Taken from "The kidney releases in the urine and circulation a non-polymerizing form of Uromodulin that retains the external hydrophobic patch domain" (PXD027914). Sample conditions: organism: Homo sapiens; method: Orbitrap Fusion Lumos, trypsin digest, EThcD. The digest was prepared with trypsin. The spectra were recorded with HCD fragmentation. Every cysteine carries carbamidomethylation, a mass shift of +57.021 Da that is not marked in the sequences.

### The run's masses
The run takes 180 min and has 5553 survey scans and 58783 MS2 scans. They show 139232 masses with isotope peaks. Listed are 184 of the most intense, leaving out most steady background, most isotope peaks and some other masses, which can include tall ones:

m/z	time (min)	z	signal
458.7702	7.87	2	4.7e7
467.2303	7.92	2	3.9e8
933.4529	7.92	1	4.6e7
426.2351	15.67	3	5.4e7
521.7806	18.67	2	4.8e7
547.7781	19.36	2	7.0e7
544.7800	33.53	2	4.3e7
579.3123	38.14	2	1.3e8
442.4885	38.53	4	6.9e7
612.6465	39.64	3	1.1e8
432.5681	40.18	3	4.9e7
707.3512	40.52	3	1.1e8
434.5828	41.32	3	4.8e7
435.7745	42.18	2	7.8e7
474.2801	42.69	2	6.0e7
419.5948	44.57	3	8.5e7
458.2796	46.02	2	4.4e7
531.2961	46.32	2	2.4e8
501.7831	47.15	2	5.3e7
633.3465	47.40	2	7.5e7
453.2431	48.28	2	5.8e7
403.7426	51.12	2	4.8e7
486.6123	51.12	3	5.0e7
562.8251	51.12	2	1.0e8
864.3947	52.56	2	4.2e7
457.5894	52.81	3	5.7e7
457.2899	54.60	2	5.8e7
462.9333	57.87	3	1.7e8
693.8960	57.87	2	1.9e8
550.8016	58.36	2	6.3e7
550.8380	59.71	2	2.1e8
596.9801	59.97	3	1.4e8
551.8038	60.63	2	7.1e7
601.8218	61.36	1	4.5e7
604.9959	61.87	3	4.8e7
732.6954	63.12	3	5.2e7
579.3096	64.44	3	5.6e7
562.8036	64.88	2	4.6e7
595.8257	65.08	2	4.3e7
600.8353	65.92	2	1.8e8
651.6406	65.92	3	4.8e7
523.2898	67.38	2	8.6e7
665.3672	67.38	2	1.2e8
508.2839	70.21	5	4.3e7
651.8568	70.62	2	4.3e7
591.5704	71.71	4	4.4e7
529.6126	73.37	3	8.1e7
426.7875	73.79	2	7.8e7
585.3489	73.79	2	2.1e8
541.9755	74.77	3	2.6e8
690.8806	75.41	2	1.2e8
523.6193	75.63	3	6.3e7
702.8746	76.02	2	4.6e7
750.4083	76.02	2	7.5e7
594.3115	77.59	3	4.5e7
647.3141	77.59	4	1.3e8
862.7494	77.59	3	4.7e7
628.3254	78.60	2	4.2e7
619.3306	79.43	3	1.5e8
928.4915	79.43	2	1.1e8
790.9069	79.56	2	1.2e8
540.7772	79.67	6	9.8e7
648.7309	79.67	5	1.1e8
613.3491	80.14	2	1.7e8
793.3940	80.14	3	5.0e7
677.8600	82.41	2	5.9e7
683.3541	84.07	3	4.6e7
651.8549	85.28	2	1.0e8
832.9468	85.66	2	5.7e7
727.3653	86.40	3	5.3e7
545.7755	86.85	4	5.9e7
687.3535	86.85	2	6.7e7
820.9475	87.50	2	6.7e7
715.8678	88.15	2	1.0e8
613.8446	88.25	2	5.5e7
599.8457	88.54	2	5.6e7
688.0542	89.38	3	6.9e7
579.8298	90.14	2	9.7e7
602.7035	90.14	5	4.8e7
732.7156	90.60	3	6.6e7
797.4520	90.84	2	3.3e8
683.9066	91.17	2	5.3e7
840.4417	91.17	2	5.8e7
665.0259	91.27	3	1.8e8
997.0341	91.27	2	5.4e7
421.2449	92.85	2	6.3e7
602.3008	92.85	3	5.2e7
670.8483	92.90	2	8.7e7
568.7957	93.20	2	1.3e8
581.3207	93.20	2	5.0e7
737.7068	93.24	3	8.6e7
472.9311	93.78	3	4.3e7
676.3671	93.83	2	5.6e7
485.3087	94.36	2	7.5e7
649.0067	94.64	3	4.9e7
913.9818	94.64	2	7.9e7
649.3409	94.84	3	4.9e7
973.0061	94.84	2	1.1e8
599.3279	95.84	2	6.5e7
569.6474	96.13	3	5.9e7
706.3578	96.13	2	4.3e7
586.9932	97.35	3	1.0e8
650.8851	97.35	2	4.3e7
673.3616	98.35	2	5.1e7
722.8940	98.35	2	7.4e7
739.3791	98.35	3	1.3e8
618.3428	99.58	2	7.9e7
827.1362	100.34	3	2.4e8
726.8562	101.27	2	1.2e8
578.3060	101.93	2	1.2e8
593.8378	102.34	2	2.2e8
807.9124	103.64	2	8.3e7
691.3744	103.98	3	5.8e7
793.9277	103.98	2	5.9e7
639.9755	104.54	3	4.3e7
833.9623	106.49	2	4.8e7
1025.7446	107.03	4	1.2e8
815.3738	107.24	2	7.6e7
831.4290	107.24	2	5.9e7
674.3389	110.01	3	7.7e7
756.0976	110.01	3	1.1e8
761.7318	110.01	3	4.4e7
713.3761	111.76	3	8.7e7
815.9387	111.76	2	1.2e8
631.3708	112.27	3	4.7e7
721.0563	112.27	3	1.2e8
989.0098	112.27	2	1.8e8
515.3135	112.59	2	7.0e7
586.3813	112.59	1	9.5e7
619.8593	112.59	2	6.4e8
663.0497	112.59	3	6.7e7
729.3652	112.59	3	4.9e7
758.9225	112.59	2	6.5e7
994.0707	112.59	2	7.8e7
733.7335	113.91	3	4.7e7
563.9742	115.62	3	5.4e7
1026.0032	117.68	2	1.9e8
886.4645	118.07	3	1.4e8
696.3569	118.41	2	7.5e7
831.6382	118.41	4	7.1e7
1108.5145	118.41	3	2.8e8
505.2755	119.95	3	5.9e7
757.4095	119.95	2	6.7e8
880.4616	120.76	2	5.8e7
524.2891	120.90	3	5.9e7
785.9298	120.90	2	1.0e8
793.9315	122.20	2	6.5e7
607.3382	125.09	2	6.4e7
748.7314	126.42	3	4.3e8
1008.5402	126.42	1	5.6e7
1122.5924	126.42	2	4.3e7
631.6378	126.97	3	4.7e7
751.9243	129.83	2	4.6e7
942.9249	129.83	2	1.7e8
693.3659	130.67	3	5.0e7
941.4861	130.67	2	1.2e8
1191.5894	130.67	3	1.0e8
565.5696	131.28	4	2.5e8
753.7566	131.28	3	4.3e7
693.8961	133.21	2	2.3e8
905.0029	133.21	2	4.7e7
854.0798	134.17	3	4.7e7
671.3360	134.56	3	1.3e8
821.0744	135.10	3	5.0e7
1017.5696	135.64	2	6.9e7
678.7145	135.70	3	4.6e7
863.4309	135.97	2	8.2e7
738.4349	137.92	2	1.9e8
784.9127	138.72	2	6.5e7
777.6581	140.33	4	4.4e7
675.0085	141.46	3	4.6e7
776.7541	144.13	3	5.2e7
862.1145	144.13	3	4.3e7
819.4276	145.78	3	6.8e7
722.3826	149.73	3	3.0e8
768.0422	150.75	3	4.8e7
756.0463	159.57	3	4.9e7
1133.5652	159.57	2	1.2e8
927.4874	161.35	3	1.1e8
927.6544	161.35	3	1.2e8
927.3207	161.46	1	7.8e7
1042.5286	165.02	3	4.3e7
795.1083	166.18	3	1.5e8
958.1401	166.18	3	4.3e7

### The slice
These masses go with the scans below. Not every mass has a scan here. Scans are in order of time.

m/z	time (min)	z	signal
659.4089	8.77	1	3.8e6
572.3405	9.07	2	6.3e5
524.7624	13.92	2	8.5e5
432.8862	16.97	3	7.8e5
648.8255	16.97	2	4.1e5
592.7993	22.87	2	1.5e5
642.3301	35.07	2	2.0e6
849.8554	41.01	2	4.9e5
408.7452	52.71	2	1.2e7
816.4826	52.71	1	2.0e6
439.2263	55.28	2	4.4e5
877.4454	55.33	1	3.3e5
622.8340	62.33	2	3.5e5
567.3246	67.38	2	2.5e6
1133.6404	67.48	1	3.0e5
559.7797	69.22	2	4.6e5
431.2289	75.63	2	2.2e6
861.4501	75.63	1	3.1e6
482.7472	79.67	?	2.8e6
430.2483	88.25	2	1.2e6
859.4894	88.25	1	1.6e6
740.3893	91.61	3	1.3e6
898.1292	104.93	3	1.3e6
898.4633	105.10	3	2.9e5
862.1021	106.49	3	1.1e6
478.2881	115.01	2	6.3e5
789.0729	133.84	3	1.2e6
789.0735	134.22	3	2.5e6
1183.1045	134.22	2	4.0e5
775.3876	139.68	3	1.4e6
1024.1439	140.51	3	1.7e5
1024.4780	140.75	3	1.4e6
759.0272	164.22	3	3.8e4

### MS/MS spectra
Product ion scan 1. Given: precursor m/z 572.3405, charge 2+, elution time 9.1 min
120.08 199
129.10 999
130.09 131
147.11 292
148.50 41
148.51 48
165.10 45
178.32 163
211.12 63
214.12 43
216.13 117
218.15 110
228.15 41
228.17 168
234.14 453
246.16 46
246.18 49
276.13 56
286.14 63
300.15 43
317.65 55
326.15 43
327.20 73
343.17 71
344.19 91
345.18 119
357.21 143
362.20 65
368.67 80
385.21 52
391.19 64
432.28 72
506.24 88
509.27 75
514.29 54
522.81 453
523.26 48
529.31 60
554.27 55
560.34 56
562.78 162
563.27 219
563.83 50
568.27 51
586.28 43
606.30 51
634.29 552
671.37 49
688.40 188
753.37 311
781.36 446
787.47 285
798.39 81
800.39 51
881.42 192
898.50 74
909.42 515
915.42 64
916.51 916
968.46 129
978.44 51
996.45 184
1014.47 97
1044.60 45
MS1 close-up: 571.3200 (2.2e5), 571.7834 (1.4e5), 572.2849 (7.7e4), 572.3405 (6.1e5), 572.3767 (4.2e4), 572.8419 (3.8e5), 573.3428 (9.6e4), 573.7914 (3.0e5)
Assignments:
147.11 y1
218.15 y2
432.28 y4
560.34 y5
688.40 y6
787.47 y7
916.51 y8
1044.60 y9
522.81 y9++
228.17 b2
357.21 b3
129.10 y1-H2O
130.09 y1-NH3
671.37 y6-NH3
898.50 y8-H2O
514.29 y9-NH3++
563.83 precursor-NH3++
Possible sequences:
* VKEVQQTIAK, high
Probably co-isolated: ARDYQFQSK [z=2] - b2 228.15, y2 234.14, b3 343.17, y3 362.20, b4 506.24, y4 509.27, b5 634.29, b6 781.36, y6 800.39, b7 909.42, y7 915.42, b8 996.45

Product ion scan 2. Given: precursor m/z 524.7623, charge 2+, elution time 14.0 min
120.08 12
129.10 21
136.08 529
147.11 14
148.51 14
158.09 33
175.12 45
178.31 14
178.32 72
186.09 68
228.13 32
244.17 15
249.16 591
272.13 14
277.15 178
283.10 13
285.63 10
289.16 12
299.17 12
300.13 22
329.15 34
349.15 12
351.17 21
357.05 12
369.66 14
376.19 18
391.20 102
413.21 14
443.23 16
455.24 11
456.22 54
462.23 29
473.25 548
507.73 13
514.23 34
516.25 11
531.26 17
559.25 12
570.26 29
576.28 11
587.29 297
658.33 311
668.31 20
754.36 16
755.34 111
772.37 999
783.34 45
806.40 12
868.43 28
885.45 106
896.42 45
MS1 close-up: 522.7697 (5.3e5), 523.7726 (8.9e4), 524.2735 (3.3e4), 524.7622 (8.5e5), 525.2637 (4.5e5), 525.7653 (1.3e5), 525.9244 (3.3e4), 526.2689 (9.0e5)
Assignments:
175.12 y1
289.16 y2
376.19 y3
473.25 y4
587.29 y5
658.33 y6
772.37 y7
885.45 y8
443.23 y8++
277.15 b2
391.20 b3
462.23 b4
576.28 b5
158.09 y1-NH3
272.13 y2-NH3
455.24 y4-H2O
456.22 y4-NH3
570.26 y5-NH3
285.63 y5-NH3++
754.36 y7-H2O
755.34 y7-NH3
868.43 y8-NH3
559.25 b5-NH3
249.16 a2
516.25 precursor-NH3++
186.09 int. NA
228.13 int. LN
299.17 int. LNA
300.13 int. NAN
413.21 int. LNAN
136.08 imm Y
Possible sequences:
* YLNANPSNR, high

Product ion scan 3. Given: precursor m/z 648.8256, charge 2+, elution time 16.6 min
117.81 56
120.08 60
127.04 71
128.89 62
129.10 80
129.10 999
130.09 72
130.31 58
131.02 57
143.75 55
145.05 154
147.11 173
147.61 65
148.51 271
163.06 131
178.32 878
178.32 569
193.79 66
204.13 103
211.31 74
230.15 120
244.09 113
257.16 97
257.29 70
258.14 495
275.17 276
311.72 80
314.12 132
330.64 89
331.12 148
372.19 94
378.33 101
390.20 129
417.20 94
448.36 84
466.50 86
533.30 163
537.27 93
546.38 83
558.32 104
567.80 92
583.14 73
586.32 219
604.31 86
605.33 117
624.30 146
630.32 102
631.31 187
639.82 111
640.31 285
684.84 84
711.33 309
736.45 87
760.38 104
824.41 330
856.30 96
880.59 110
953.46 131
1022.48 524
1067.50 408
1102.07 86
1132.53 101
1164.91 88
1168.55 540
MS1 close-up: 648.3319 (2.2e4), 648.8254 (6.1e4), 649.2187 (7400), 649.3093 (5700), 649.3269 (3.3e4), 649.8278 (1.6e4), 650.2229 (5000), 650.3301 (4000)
Assignments:
147.11 y1
275.17 y2
390.20 y3
537.27 y4
624.30 y5
711.33 y6
824.41 y7
953.46 y8
1067.50 y9
1168.55 y10
230.15 b2
586.32 b5
760.38 b7
1022.48 b9
129.10 y1-H2O
130.09 y1-NH3
257.16 y2-H2O
258.14 y2-NH3
372.19 y3-H2O
1132.53 b10-H2O
558.32 a5
639.82 precursor-H2O++
640.31 precursor-NH3++
244.09 int. NE
417.20 int. ELSS
120.08 imm F
Possible sequences:
* KTNELSSFDQK, high

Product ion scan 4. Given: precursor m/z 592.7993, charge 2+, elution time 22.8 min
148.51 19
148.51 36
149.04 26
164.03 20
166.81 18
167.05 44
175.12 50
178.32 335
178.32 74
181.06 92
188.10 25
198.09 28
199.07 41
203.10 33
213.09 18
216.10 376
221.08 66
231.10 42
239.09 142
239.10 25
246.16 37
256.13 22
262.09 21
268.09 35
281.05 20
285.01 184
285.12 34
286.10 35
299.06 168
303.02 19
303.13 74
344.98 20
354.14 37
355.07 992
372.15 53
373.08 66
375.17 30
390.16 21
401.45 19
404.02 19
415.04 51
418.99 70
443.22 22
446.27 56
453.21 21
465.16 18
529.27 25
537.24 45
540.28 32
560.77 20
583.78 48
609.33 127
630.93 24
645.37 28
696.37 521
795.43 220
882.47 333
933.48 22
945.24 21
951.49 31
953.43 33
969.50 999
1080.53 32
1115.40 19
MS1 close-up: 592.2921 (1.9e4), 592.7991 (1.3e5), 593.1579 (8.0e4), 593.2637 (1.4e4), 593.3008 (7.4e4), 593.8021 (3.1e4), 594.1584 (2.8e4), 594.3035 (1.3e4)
Assignments:
175.12 y1
246.16 y2
446.27 y4
609.33 y5
696.37 y6
795.43 y7
882.47 y8
969.50 y9
216.10 b2
303.13 b3
390.16 b4
951.49 y9-H2O
1080.53 y10-NH3
540.28 y10-H2O++
198.09 b2-H2O
199.07 b2-NH3
285.12 b3-H2O
286.10 b3-NH3
372.15 b4-H2O
188.10 a2
Possible sequences:
* SQSSVSYTVAR, high

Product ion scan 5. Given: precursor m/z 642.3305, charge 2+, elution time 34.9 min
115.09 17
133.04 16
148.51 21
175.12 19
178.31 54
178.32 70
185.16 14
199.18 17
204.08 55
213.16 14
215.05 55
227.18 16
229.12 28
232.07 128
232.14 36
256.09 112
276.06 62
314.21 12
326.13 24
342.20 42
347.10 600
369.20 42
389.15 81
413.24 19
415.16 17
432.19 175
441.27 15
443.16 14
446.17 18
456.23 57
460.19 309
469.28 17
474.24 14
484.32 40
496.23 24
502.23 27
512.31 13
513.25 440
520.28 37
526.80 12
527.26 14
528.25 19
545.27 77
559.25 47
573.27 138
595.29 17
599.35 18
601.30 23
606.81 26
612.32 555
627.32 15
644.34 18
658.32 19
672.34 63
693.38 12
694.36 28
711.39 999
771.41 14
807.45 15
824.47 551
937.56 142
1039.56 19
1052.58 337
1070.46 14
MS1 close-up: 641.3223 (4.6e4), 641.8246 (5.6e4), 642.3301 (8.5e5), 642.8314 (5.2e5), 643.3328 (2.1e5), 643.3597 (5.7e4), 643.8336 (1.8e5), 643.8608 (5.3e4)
Assignments:
175.12 y1
232.14 y2
369.20 y3
456.23 y4
513.25 y5
612.32 y6
711.39 y7
824.47 y8
937.56 y9
469.28 y9++
1052.58 y10
526.80 y10++
606.81 y11++
232.07 b2
347.10 b3
460.19 b4
573.27 b5
672.34 b6
771.41 b7
496.23 y5-NH3
595.29 y6-NH3
693.38 y7-H2O
694.36 y7-NH3
807.45 y8-NH3
204.08 a2
432.19 a4
545.27 a5
644.34 a6
185.16 int. IV-CO
199.18 int. LI-CO
213.16 int. IV
227.18 int. LI
229.12 int. DL
276.06 int. CD
342.20 int. DLI
389.15 int. CDL
441.27 int. DLIV
502.23 int. CDLI
133.04 imm C(cam)
Possible sequences:
* ACDLIVVGSHGR, high

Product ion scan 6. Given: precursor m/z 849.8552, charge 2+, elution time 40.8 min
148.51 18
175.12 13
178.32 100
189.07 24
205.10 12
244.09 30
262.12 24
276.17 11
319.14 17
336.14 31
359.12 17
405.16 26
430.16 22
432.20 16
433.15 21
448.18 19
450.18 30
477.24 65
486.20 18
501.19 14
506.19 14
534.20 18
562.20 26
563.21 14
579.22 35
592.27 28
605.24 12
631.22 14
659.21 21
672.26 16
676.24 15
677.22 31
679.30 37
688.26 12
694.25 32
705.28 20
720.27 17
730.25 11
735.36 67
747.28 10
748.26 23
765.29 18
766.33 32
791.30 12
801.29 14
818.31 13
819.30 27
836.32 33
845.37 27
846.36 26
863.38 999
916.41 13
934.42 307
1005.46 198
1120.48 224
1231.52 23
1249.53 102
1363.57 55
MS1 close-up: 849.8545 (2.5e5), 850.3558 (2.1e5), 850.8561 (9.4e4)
Assignments:
175.12 y1
276.17 y2
477.24 y4
592.27 y5
679.30 y6
766.33 y7
863.38 y8
432.20 y8++
934.42 y9
1005.46 y10
1120.48 y11
1249.53 y12
1363.57 y13
189.07 b2
336.14 b3
450.18 b4
579.22 b5
694.25 b6
765.29 b7
836.32 b8
845.37 y8-H2O
846.36 y8-NH3
916.41 y9-H2O
1231.52 y12-H2O
433.15 b4-NH3
562.20 b5-NH3
676.24 b6-H2O
677.22 b6-NH3
747.28 b7-H2O
748.26 b7-NH3
818.31 b8-H2O
819.30 b8-NH3
205.10 int. GF
244.09 int. NE
262.12 int. FN
319.14 int. GFN
359.12 int. NED
430.16 int. NEDA
448.18 int. GFNE
506.19 int. FNED
Possible sequences:
* MGFNEDAAPSSDSNTR, high

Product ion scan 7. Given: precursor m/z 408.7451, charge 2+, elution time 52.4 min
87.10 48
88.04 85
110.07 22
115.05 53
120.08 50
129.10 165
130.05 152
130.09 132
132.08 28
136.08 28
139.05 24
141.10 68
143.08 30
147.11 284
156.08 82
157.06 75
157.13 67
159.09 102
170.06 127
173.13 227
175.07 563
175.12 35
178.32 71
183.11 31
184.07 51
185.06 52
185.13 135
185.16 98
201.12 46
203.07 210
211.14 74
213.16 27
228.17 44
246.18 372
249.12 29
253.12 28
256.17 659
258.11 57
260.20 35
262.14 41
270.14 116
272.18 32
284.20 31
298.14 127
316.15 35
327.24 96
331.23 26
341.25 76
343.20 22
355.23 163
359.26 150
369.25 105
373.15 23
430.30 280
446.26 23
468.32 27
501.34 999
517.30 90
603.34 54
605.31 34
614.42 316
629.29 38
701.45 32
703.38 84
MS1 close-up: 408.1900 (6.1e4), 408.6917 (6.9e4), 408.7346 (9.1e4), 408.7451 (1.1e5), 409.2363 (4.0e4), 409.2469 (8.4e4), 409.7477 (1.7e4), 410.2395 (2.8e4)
Assignments:
147.11 y1
246.18 y2
359.26 y3
430.30 y4
501.34 y5
614.42 y6
701.45 y7
203.07 b2
316.15 b3
129.10 y1-H2O
130.09 y1-NH3
228.17 y2-H2O
341.25 y3-H2O
185.06 b2-H2O
298.14 b3-H2O
88.04 a1
175.07 a2
143.08 int. AA
157.13 int. IA-CO
173.13 int. SI-CO
183.11 int. SI-H2O
185.13 int. IA
185.16 int. LV-CO
201.12 int. SI
213.16 int. LV
256.17 int. IAA
284.20 int. ALV
343.20 int. SIAA
355.23 int. AALV
369.25 int. IAAL
Possible sequences:
* DSIAALVK, fairly high

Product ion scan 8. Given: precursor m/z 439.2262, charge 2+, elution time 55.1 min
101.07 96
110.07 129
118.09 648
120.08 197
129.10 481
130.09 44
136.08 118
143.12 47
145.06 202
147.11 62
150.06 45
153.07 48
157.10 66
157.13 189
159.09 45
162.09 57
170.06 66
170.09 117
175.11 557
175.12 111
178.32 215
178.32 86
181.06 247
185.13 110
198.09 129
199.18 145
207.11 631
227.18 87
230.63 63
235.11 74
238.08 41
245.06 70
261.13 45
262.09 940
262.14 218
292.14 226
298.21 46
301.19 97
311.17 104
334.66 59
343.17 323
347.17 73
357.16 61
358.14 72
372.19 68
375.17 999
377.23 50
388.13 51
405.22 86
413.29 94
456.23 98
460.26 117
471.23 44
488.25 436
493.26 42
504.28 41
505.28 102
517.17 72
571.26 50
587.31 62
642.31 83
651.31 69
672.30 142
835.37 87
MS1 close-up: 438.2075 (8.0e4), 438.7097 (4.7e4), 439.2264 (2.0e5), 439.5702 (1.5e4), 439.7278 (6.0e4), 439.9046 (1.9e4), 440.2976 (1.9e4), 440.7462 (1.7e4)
Assignments:
118.09 y1
175.11 y2
262.14 y3
262.09 b2
375.17 b3
488.25 b4
157.10 y2-H2O
372.19 y4-H2O
198.09 b2-CH4SO
245.06 b2-NH3
311.17 b3-CH4SO
357.16 b3-H2O
358.14 b3-NH3
471.23 b4-NH3
347.17 a3
460.26 a4
145.06 int. SG
199.18 int. LL-CO
227.18 int. LL
261.13 int. M(ox)L
101.07 imm Q
Possible sequences:
* NM(ox)LLQSGV, high

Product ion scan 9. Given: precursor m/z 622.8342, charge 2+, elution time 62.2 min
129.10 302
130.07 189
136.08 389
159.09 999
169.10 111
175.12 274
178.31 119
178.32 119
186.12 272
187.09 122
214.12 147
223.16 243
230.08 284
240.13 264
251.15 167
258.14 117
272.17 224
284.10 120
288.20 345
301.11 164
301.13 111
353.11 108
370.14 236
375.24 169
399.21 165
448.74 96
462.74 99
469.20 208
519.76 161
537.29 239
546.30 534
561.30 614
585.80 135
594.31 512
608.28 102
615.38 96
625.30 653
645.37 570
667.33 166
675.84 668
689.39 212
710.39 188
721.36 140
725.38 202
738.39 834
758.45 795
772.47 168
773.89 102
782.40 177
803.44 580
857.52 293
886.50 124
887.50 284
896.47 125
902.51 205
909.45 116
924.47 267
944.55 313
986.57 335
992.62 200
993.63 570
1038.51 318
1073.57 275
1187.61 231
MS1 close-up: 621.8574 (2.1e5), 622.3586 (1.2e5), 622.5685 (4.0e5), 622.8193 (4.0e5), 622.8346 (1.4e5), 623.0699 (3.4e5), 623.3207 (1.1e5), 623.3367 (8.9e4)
Assignments:
175.12 y1
546.30 y6
645.37 y7
758.45 y8
857.52 y9
944.55 y10
230.08 b2
301.11 b3
370.14 b4-H2O
469.20 b5-H2O
240.13 int. ASV-H2O
258.14 int. ASV
Possible sequences:
* DNASVIVGSVAGR, high
Probably co-isolated: NQRPELWNVYNGNVNKGESIR [z=4] - y2 288.20, y3 375.24, b3 399.21, y5 561.30, b5 625.30, y6 689.39, b6 738.39, y7 803.44, y8 902.51, b7 924.47, b8 1038.51, y10 1073.57, y11 1187.61

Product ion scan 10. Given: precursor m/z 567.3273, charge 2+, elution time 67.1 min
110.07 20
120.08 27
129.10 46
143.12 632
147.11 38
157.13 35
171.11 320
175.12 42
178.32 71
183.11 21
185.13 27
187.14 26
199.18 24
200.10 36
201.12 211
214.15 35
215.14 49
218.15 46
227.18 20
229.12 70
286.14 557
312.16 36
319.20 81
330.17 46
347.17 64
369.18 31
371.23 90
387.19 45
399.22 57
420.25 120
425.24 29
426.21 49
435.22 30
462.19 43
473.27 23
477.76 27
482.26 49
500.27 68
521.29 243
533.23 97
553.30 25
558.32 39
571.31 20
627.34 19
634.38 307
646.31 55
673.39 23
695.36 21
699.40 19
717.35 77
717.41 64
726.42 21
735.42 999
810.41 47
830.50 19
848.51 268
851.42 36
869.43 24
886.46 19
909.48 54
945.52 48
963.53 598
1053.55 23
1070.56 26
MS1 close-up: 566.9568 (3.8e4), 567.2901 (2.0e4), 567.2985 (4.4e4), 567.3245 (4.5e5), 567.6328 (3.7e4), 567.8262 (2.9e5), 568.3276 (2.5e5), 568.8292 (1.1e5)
Assignments:
147.11 y1
218.15 y2
319.20 y3
420.25 y4
521.29 y5
634.38 y6
735.42 y7
848.51 y8
963.53 y9
171.11 b2
286.14 b3
399.22 b4
500.27 b5
129.10 y1-H2O
201.12 y2-NH3
717.41 y7-H2O
830.50 y8-H2O
945.52 y9-H2O
473.27 y9-H2O++
482.26 b5-H2O
143.12 a2
371.23 a4
558.32 precursor-H2O++
187.14 int. IT-CO
215.14 int. IT
229.12 int. LD
312.16 int. DIT-H2O
330.17 int. DIT
Possible sequences:
* GLDITLTTTAK, high

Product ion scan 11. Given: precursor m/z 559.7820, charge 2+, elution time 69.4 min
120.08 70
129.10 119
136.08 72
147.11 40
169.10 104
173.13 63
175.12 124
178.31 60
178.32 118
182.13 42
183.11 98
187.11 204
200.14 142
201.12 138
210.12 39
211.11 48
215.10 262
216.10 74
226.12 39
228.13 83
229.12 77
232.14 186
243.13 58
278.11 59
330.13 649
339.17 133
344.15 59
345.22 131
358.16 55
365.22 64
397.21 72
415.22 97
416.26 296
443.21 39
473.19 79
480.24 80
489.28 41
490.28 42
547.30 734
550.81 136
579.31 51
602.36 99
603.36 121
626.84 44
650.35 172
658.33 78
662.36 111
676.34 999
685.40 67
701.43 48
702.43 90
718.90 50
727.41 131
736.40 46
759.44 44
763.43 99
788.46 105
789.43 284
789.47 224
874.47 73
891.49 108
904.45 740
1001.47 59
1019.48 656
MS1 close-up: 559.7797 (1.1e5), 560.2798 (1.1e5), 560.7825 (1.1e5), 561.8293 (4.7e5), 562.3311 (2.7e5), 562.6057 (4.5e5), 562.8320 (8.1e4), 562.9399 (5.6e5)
Assignments:
175.12 y1
232.14 y2
345.22 y3
416.26 y4
547.30 y5
676.34 y6
789.43 y7
904.45 y8
1019.48 y9
215.10 b2
330.13 b3
443.21 b4
658.33 y6-H2O
1001.47 y9-H2O
187.11 a2
415.22 a4
201.12 int. DL-CO
229.12 int. DL
243.13 int. LE
344.15 int. DDL
358.16 int. DLE
473.19 int. DDLE
Possible sequences:
* VDDLEMAIGR, high

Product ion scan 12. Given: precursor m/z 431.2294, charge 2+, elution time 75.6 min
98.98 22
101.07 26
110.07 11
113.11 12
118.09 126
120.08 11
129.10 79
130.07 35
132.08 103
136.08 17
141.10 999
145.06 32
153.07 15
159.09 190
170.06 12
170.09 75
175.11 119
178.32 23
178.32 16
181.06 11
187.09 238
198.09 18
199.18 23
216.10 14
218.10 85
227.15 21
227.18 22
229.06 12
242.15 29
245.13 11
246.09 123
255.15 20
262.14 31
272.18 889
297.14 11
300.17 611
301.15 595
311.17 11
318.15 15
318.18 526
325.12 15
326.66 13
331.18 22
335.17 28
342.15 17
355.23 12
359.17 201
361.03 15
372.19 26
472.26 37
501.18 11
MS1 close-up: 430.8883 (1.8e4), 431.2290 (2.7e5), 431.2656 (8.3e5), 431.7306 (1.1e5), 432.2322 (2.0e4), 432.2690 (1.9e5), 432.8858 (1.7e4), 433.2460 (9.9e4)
Compared with scan 8, this peptide measures about 15.99 Da lighter. Shared peaks include that scan's y1, y2 and y3. Shifted by that mass: that scan's b2 to 246.09, b3 to 359.17, b4 to 472.26.
Assignments:
118.09 y1
175.11 y2
262.14 y3
246.09 b2
359.17 b3
472.26 b4
372.19 y4-H2O
229.06 b2-NH3
342.15 b3-NH3
218.10 a2
331.18 a3
101.07 imm Q
Possible sequences:
* NMLLQSGV, fairly high

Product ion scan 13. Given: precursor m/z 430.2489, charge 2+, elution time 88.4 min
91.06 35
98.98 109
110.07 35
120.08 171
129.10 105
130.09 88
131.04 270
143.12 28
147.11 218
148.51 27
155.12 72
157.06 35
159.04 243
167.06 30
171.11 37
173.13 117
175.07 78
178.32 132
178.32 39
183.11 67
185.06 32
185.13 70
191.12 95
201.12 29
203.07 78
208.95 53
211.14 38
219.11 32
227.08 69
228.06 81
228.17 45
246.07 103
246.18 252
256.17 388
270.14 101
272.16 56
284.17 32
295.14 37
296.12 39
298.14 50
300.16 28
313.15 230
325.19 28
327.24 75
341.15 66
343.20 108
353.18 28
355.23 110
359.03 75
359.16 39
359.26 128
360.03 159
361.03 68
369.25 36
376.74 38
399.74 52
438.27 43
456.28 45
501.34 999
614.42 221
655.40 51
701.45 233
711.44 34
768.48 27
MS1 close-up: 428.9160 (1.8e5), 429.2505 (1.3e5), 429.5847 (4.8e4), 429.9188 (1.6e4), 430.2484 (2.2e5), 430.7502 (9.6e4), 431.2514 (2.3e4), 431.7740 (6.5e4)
Relative to scan 7, this peptide measures about 43.01 Da heavier. Recurring here: that scan's y1, y2, y3, y5, y6 and y7. Moved by the same mass: scan 7's b2 to 246.07, b3 to 359.16.
Assignments:
147.11 y1
246.18 y2
359.26 y3
501.34 y5
614.42 y6
701.45 y7
159.04 b1
246.07 b2
359.16 b3
129.10 y1-H2O
130.09 y1-NH3
228.17 y2-H2O
228.06 b2-H2O
341.15 b3-H2O
131.04 a1
173.13 int. SI-CO
183.11 int. SI-H2O
185.13 int. IA
201.12 int. SI
256.17 int. IAA
272.16 int. SIA
343.20 int. SIAA
355.23 int. AALV
369.25 int. IAAL
Possible sequences:
* (carb)-DSIAALVK, fairly high

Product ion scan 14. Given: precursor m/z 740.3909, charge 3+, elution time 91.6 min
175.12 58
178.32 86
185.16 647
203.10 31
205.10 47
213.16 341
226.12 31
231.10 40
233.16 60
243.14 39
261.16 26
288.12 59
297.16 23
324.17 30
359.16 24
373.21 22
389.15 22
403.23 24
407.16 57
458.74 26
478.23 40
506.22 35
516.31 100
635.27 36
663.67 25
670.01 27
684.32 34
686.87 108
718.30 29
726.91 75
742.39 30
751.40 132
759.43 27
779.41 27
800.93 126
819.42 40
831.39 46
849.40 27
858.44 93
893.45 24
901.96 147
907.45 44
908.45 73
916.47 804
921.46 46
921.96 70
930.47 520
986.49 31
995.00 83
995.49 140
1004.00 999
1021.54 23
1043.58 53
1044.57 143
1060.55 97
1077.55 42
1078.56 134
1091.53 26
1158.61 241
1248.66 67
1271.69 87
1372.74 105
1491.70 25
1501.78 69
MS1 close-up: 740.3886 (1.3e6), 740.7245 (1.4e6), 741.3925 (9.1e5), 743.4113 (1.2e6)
Assignments:
175.12 y1
403.23 y3
516.31 y4
819.42 y7
916.47 y8
458.74 y8++
1044.57 y9
1158.61 y10
1271.69 y11
1372.74 y12
686.87 y12++
1501.78 y13
751.40 y13++
800.93 y14++
858.44 y15++
901.96 y16++
930.47 y17++
1004.00 y18++
1060.55 y19++
213.16 b2
742.39 y13-H2O++
893.45 y16-NH3++
921.46 y17-H2O++
921.96 y17-NH3++
995.00 y18-H2O++
995.49 y18-NH3++
185.16 a2
203.10 int. ET-CO
205.10 int. FG
231.10 int. ET
233.16 int. LF-CO
243.14 int. NK
261.16 int. LF
359.16 int. GSDV
407.16 int. FGSD
Possible sequences:
* VLFGSDVETLNKPSTDIVER, high

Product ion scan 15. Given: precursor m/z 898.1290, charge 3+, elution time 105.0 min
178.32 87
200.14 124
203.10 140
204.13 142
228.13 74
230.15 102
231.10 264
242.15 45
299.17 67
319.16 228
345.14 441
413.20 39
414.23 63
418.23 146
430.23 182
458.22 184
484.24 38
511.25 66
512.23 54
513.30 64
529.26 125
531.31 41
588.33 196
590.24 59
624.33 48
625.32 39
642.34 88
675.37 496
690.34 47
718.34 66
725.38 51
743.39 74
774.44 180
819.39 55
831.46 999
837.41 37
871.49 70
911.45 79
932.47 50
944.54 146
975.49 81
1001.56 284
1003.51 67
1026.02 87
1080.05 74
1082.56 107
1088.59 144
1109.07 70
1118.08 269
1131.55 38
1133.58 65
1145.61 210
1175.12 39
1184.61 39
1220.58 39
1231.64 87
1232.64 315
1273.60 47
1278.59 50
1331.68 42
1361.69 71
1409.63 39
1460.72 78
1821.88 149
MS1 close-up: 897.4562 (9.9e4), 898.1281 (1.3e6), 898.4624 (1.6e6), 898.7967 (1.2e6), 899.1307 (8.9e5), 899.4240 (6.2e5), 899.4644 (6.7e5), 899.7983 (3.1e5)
Assignments:
204.13 y2
319.16 y3
418.23 y4
531.31 y5
588.33 y6
675.37 y7
774.44 y8
831.46 y9
944.54 y10
1001.56 y11
1088.59 y12
1145.61 y13
1232.64 y14
1361.69 y15
1821.88 y19
911.45 y19++
975.49 y20++
1026.02 y21++
1082.56 y22++
1118.08 y23++
1231.64 y25++
231.10 b2
345.14 b3
458.22 b4
529.26 b5
642.34 b6
743.39 b7
871.49 b8
1184.61 b11
1331.68 b12
1460.72 b13
513.30 y5-H2O
1109.07 y23-H2O++
511.25 b5-H2O
512.23 b5-NH3
624.33 b6-H2O
625.32 b6-NH3
725.38 b7-H2O
837.41 b16-H2O++
203.10 a2
430.23 a4
200.14 int. NI-CO
228.13 int. NI
230.15 int. TK
299.17 int. NIA
590.24 int. PESFE
Possible sequences:
* TENIALTKPESFESGSGIGVSGLVDGK, high

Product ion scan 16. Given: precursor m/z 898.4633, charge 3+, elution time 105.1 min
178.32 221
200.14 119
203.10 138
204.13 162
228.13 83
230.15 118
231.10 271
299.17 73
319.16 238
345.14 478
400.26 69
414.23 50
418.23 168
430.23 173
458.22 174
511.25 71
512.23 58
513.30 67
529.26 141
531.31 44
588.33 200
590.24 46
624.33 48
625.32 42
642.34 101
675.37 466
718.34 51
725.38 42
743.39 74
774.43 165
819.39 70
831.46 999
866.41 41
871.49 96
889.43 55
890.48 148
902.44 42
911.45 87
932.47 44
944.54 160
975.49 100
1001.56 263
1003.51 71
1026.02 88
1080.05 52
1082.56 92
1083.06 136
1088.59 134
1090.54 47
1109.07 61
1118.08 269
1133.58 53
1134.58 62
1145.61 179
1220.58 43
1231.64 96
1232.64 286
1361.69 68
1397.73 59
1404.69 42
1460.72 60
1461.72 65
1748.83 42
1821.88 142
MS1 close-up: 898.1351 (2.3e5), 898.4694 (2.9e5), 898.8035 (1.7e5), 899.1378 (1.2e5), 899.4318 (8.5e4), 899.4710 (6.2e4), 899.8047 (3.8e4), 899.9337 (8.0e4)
Assignments:
204.13 y2
319.16 y3
418.23 y4
531.31 y5
588.33 y6
675.37 y7
774.43 y8
831.46 y9
944.54 y10
1001.56 y11
1088.59 y12
1145.61 y13
1232.64 y14
1361.69 y15
1821.88 y19
911.45 y19++
975.49 y20++
1026.02 y21++
1082.56 y22++
1118.08 y23++
1231.64 y25++
231.10 b2
345.14 b3
458.22 b4
529.26 b5
642.34 b6
743.39 b7
871.49 b8
1460.72 b13
1748.83 b17
513.30 y5-H2O
902.44 y19-H2O++
1109.07 y23-H2O++
511.25 b5-H2O
512.23 b5-NH3
624.33 b6-H2O
625.32 b6-NH3
725.38 b7-H2O
203.10 a2
430.23 a4
200.14 int. NI-CO
228.13 int. NI
230.15 int. TK
299.17 int. NIA
590.24 int. PESFE
1083.06 y22++ M+1
1461.72 b13 M+1
Possible sequences:
* TENIALTKPESFESGSGIGVSGLVDGK selected as M+1, high

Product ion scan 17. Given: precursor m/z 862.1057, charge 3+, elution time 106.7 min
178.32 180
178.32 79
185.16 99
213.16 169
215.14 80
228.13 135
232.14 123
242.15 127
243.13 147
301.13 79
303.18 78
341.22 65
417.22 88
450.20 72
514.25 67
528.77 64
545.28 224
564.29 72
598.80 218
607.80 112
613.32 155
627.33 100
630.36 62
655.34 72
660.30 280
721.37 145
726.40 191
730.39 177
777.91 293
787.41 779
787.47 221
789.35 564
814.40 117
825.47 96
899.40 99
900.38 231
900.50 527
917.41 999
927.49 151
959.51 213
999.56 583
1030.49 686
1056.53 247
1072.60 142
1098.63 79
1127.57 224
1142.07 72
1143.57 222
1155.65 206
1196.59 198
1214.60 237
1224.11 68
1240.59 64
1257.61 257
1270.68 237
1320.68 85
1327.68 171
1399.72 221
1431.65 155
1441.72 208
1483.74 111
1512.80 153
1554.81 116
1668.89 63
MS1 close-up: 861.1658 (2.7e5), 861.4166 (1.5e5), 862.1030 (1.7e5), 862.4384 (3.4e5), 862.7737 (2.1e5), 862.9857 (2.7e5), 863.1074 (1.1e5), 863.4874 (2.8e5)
Assignments:
232.14 y2
303.18 y3
417.22 y4
545.28 y5
660.30 y6
789.35 y7
917.41 y8
1030.49 y9
1143.57 y10
1257.61 y11
243.13 b2
814.40 b7
927.49 b8
1056.53 b9
528.77 b9++
1127.57 b10
564.29 b10++
1214.60 b11
607.80 b11++
1327.68 b12
1441.72 b13
721.37 b13++
1554.81 b14
777.91 b14++
899.40 y8-H2O
900.38 y8-NH3
450.20 y8-H2O++
1240.59 y11-NH3
1196.59 b11-H2O
598.80 b11-H2O++
655.34 b12-H2O++
215.14 a2
228.13 int. LN
242.15 int. LQ
341.22 int. LNL
Possible sequences:
* LETANRELEASLNLLQEDQNAGR, high
Probably co-isolated: VIIEDGVVIGPNCVIK [z=2] - b2 213.16, b6 627.33, b7 726.40, y6 730.39, y7 787.41, b8 825.47, y8 900.50, y9 999.56, y10 1098.63, y11 1155.65, y12 1270.68, y13 1399.72, y14 1512.80

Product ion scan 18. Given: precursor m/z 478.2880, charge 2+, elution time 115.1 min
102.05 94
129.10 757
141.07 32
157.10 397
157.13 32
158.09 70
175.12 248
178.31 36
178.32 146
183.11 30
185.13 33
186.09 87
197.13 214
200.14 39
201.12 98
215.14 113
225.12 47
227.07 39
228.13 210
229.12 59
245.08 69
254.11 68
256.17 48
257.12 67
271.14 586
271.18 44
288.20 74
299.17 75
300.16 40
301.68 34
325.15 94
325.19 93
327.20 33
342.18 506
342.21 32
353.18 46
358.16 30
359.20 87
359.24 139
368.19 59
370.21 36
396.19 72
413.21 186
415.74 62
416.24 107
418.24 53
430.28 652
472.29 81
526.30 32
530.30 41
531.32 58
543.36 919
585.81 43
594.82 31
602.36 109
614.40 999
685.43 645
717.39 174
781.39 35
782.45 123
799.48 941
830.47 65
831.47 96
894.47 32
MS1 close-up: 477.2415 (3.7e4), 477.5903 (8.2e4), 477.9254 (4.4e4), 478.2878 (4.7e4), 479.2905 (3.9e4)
Assignments:
175.12 y1
288.20 y2
359.24 y3
430.28 y4
543.36 y5
614.40 y6
685.43 y7
271.14 b3
342.18 b4
413.21 b5
526.30 b6
158.09 y1-NH3
271.18 y2-NH3
342.21 y3-NH3
254.11 b3-NH3
325.15 b4-NH3
396.19 b5-NH3
157.13 int. AI-CO
185.13 int. AI
256.17 int. AAI
327.20 int. AAIA
Possible sequences:
* AAQAAIAAIR, fairly high
* LNNAIAAIR, very low
Probably co-isolated: ELEDLLDALKDR [z=3] - y3 418.24, y4 531.32, y5 602.36, y6 717.39, y7 830.47

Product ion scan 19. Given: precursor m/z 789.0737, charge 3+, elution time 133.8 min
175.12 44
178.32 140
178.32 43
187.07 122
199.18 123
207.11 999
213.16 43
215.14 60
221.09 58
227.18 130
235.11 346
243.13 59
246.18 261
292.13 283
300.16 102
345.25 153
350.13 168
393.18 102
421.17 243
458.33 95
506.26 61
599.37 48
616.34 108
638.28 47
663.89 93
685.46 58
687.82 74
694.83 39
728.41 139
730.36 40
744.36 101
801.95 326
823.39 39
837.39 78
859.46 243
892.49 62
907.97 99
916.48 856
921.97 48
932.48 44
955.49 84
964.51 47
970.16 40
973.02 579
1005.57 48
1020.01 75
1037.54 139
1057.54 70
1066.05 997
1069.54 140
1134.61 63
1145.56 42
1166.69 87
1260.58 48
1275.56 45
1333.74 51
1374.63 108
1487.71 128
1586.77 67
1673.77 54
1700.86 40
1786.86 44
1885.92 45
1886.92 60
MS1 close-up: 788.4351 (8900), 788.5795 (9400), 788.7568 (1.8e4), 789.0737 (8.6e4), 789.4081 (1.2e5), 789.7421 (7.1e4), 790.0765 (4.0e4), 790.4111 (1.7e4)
Assignments:
246.18 y2
345.25 y3
458.33 y4
685.46 y7
599.37 y11++
663.89 y12++
728.41 y13++
801.95 y14++
859.46 y15++
916.48 y16++
973.02 y17++
1037.54 y18++
1066.05 y19++
235.11 b2
292.13 b3
421.17 b4
907.97 y16-NH3++
964.51 y17-NH3++
1057.54 y19-NH3++
207.11 a2
393.18 a4
187.07 int. GE
213.16 int. VI
215.14 int. EI-CO
221.09 int. YG
243.13 int. EI
300.16 int. GEI
350.13 int. YGE
Possible sequences:
* AYGEINDFEEQLRDAGVIVVK, high

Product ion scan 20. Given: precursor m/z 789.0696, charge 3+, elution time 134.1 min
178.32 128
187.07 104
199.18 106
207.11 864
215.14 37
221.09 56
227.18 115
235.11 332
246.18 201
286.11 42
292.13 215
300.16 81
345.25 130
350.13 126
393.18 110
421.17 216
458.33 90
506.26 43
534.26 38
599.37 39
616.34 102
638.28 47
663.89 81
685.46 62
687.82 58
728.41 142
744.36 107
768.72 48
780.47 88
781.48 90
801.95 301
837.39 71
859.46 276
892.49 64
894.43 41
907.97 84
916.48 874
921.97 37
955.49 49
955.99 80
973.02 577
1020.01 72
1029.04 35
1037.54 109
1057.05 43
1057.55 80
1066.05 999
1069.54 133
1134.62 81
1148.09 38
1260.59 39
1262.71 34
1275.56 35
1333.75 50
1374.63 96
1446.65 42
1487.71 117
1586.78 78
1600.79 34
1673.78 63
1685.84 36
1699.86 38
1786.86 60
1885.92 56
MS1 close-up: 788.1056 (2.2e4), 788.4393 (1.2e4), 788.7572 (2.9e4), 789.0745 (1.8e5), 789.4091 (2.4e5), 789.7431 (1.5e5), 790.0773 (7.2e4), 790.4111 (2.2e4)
Same precursor as scan 19 and at about the same time. Shared peaks include that scan's y12++, y13++, y14++, y15++, y16++, y17++, y18++ and y19++.
Assignments:
246.18 y2
345.25 y3
458.33 y4
685.46 y7
599.37 y11++
663.89 y12++
728.41 y13++
801.95 y14++
859.46 y15++
916.48 y16++
973.02 y17++
1037.54 y18++
1066.05 y19++
235.11 b2
292.13 b3
421.17 b4
534.26 b5
907.97 y16-NH3++
1029.04 y18-NH3++
1057.05 y19-H2O++
1057.55 y19-NH3++
207.11 a2
393.18 a4
506.26 a5
187.07 int. GE
221.09 int. YG
300.16 int. GEI
350.13 int. YGE
Possible sequences:
* AYGEINDFEEQLRDAGVIVVK, high

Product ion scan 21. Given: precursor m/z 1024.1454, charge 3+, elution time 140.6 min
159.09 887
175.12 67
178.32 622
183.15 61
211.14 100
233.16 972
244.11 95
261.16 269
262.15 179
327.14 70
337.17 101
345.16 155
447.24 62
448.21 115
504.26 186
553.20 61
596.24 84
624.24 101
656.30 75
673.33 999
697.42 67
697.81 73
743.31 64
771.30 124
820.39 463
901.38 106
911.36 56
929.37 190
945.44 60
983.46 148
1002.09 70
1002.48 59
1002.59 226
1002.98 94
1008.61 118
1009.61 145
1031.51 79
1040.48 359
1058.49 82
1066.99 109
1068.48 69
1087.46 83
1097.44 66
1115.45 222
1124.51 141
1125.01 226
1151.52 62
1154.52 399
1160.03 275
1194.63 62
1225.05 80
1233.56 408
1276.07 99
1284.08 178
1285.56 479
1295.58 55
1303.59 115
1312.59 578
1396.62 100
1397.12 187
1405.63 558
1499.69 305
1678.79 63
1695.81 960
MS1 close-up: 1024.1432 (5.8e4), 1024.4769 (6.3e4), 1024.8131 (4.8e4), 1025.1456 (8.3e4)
Assignments:
175.12 y1
262.15 y2
448.21 y4
673.33 y6
337.17 y6++
820.39 y7
983.46 y8
1040.48 y9
1154.52 y10
1285.56 y11
1499.69 y13
1695.81 y15
945.44 y17++
1002.48 y18++
1066.99 y19++
1124.51 y20++
1160.03 y21++
1233.56 y22++
1284.08 y23++
1312.59 y24++
1405.63 y25++
261.16 b2
447.24 b3
504.26 b4
656.30 y6-NH3
1678.79 y15-NH3
1058.49 y19-NH3++
1151.52 y21-NH3++
1225.05 y22-NH3++
1397.12 y25-NH3++
1303.59 b23-NH3++
1396.62 b25-NH3++
233.16 a2
244.11 int. WG
327.14 int. WGT-H2O
345.16 int. WGT
159.09 imm W
1002.98 y18++ M+1
1125.01 y20++ M+1
Possible sequences:
* FIWGTFADENGHPVTIMNGYFPQGESR, high

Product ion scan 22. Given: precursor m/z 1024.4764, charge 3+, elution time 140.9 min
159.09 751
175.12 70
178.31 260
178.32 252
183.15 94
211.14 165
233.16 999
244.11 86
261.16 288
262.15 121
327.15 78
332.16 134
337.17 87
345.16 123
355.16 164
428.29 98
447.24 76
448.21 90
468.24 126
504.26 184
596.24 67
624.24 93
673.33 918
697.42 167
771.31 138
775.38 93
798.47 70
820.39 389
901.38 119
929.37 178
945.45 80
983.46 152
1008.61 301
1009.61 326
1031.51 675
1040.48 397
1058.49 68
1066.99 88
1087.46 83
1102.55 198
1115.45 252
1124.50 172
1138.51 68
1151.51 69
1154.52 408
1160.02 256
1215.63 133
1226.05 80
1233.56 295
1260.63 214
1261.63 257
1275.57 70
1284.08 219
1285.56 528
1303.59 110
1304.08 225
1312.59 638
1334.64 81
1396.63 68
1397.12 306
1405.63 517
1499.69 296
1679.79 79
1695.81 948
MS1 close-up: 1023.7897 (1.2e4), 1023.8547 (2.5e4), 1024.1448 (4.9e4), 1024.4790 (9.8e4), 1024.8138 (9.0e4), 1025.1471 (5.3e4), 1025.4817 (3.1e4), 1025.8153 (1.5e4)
Assignments:
175.12 y1
262.15 y2
448.21 y4
673.33 y6
337.17 y6++
820.39 y7
983.46 y8
1040.48 y9
1154.52 y10
1285.56 y11
1499.69 y13
1695.81 y15
945.45 y17++
1066.99 y19++
1124.50 y20++
1160.02 y21++
1233.56 y22++
1284.08 y23++
1312.59 y24++
1405.63 y25++
261.16 b2
447.24 b3
504.26 b4
1058.49 y19-NH3++
1151.51 y21-NH3++
1275.57 y23-NH3++
1304.08 y24-NH3++
1397.12 y25-NH3++
1303.59 b23-NH3++
1396.63 b25-NH3++
233.16 a2
244.11 int. WG
327.15 int. WGT-H2O
345.16 int. WGT
159.09 imm W
Possible sequences:
* FIWGTFADENGHPVTIMNGYFPQGESR selected as M+1, high

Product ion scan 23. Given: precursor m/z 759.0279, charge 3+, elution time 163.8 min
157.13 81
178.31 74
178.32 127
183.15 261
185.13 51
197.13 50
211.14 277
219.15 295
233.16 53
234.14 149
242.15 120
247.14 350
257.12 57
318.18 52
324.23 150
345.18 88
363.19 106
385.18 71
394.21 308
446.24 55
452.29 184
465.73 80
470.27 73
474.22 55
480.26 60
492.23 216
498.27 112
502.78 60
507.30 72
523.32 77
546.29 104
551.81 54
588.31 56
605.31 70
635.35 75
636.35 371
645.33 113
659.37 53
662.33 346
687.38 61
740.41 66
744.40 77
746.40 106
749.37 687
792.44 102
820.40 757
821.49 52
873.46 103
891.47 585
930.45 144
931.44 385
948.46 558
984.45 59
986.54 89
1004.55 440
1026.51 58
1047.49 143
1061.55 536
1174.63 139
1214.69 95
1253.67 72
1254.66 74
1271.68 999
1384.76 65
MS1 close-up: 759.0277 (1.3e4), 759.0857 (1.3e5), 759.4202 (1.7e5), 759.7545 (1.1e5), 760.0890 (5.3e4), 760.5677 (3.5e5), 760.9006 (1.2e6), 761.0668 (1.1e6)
Assignments:
659.37 y6
746.40 y7
1047.49 y10
185.13 b2
546.29 b5
984.45 b8
157.13 a2
Possible sequences:
* ALFDVYQM(ox)MLDDASLGNEVK, low
* ALFDVYQMM(ox)LDDASLGNEVK, very low

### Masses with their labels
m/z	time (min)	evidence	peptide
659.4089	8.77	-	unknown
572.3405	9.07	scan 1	VKEVQQTIAK
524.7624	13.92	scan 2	YLNANPSNR
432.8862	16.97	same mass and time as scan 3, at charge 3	KTNELSSFDQK
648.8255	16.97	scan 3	KTNELSSFDQK
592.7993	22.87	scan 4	SQSSVSYTVAR
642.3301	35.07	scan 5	ACDLIVVGSHGR
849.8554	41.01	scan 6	MGFNEDAAPSSDSNTR
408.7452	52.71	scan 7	DSIAALVK
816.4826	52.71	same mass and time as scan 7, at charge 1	DSIAALVK
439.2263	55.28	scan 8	NM(ox)LLQSGV
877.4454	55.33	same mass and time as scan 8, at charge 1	NM(ox)LLQSGV
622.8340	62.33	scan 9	DNASVIVGSVAGR
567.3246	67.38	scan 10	GLDITLTTTAK
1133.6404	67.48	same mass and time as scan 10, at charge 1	GLDITLTTTAK
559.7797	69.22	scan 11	VDDLEMAIGR
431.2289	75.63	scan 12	NMLLQSGV
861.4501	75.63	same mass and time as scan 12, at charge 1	NMLLQSGV
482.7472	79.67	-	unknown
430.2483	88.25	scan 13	(carb)-DSIAALVK
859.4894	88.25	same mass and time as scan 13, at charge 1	(carb)-DSIAALVK
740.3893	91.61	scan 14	VLFGSDVETLNKPSTDIVER
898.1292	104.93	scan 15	TENIALTKPESFESGSGIGVSGLVDGK
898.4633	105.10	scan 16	TENIALTKPESFESGSGIGVSGLVDGK selected as M+1
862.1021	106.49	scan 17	LETANRELEASLNLLQEDQNAGR
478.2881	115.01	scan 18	AAQAAIAAIR
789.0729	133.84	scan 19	AYGEINDFEEQLRDAGVIVVK
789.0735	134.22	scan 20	AYGEINDFEEQLRDAGVIVVK
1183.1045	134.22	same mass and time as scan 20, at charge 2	AYGEINDFEEQLRDAGVIVVK
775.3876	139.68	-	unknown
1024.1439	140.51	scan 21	FIWGTFADENGHPVTIMNGYFPQGESR
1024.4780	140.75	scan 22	FIWGTFADENGHPVTIMNGYFPQGESR selected as M+1
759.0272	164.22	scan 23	ALFDVYQM(ox)MLDDASLGNEVK (uncertain)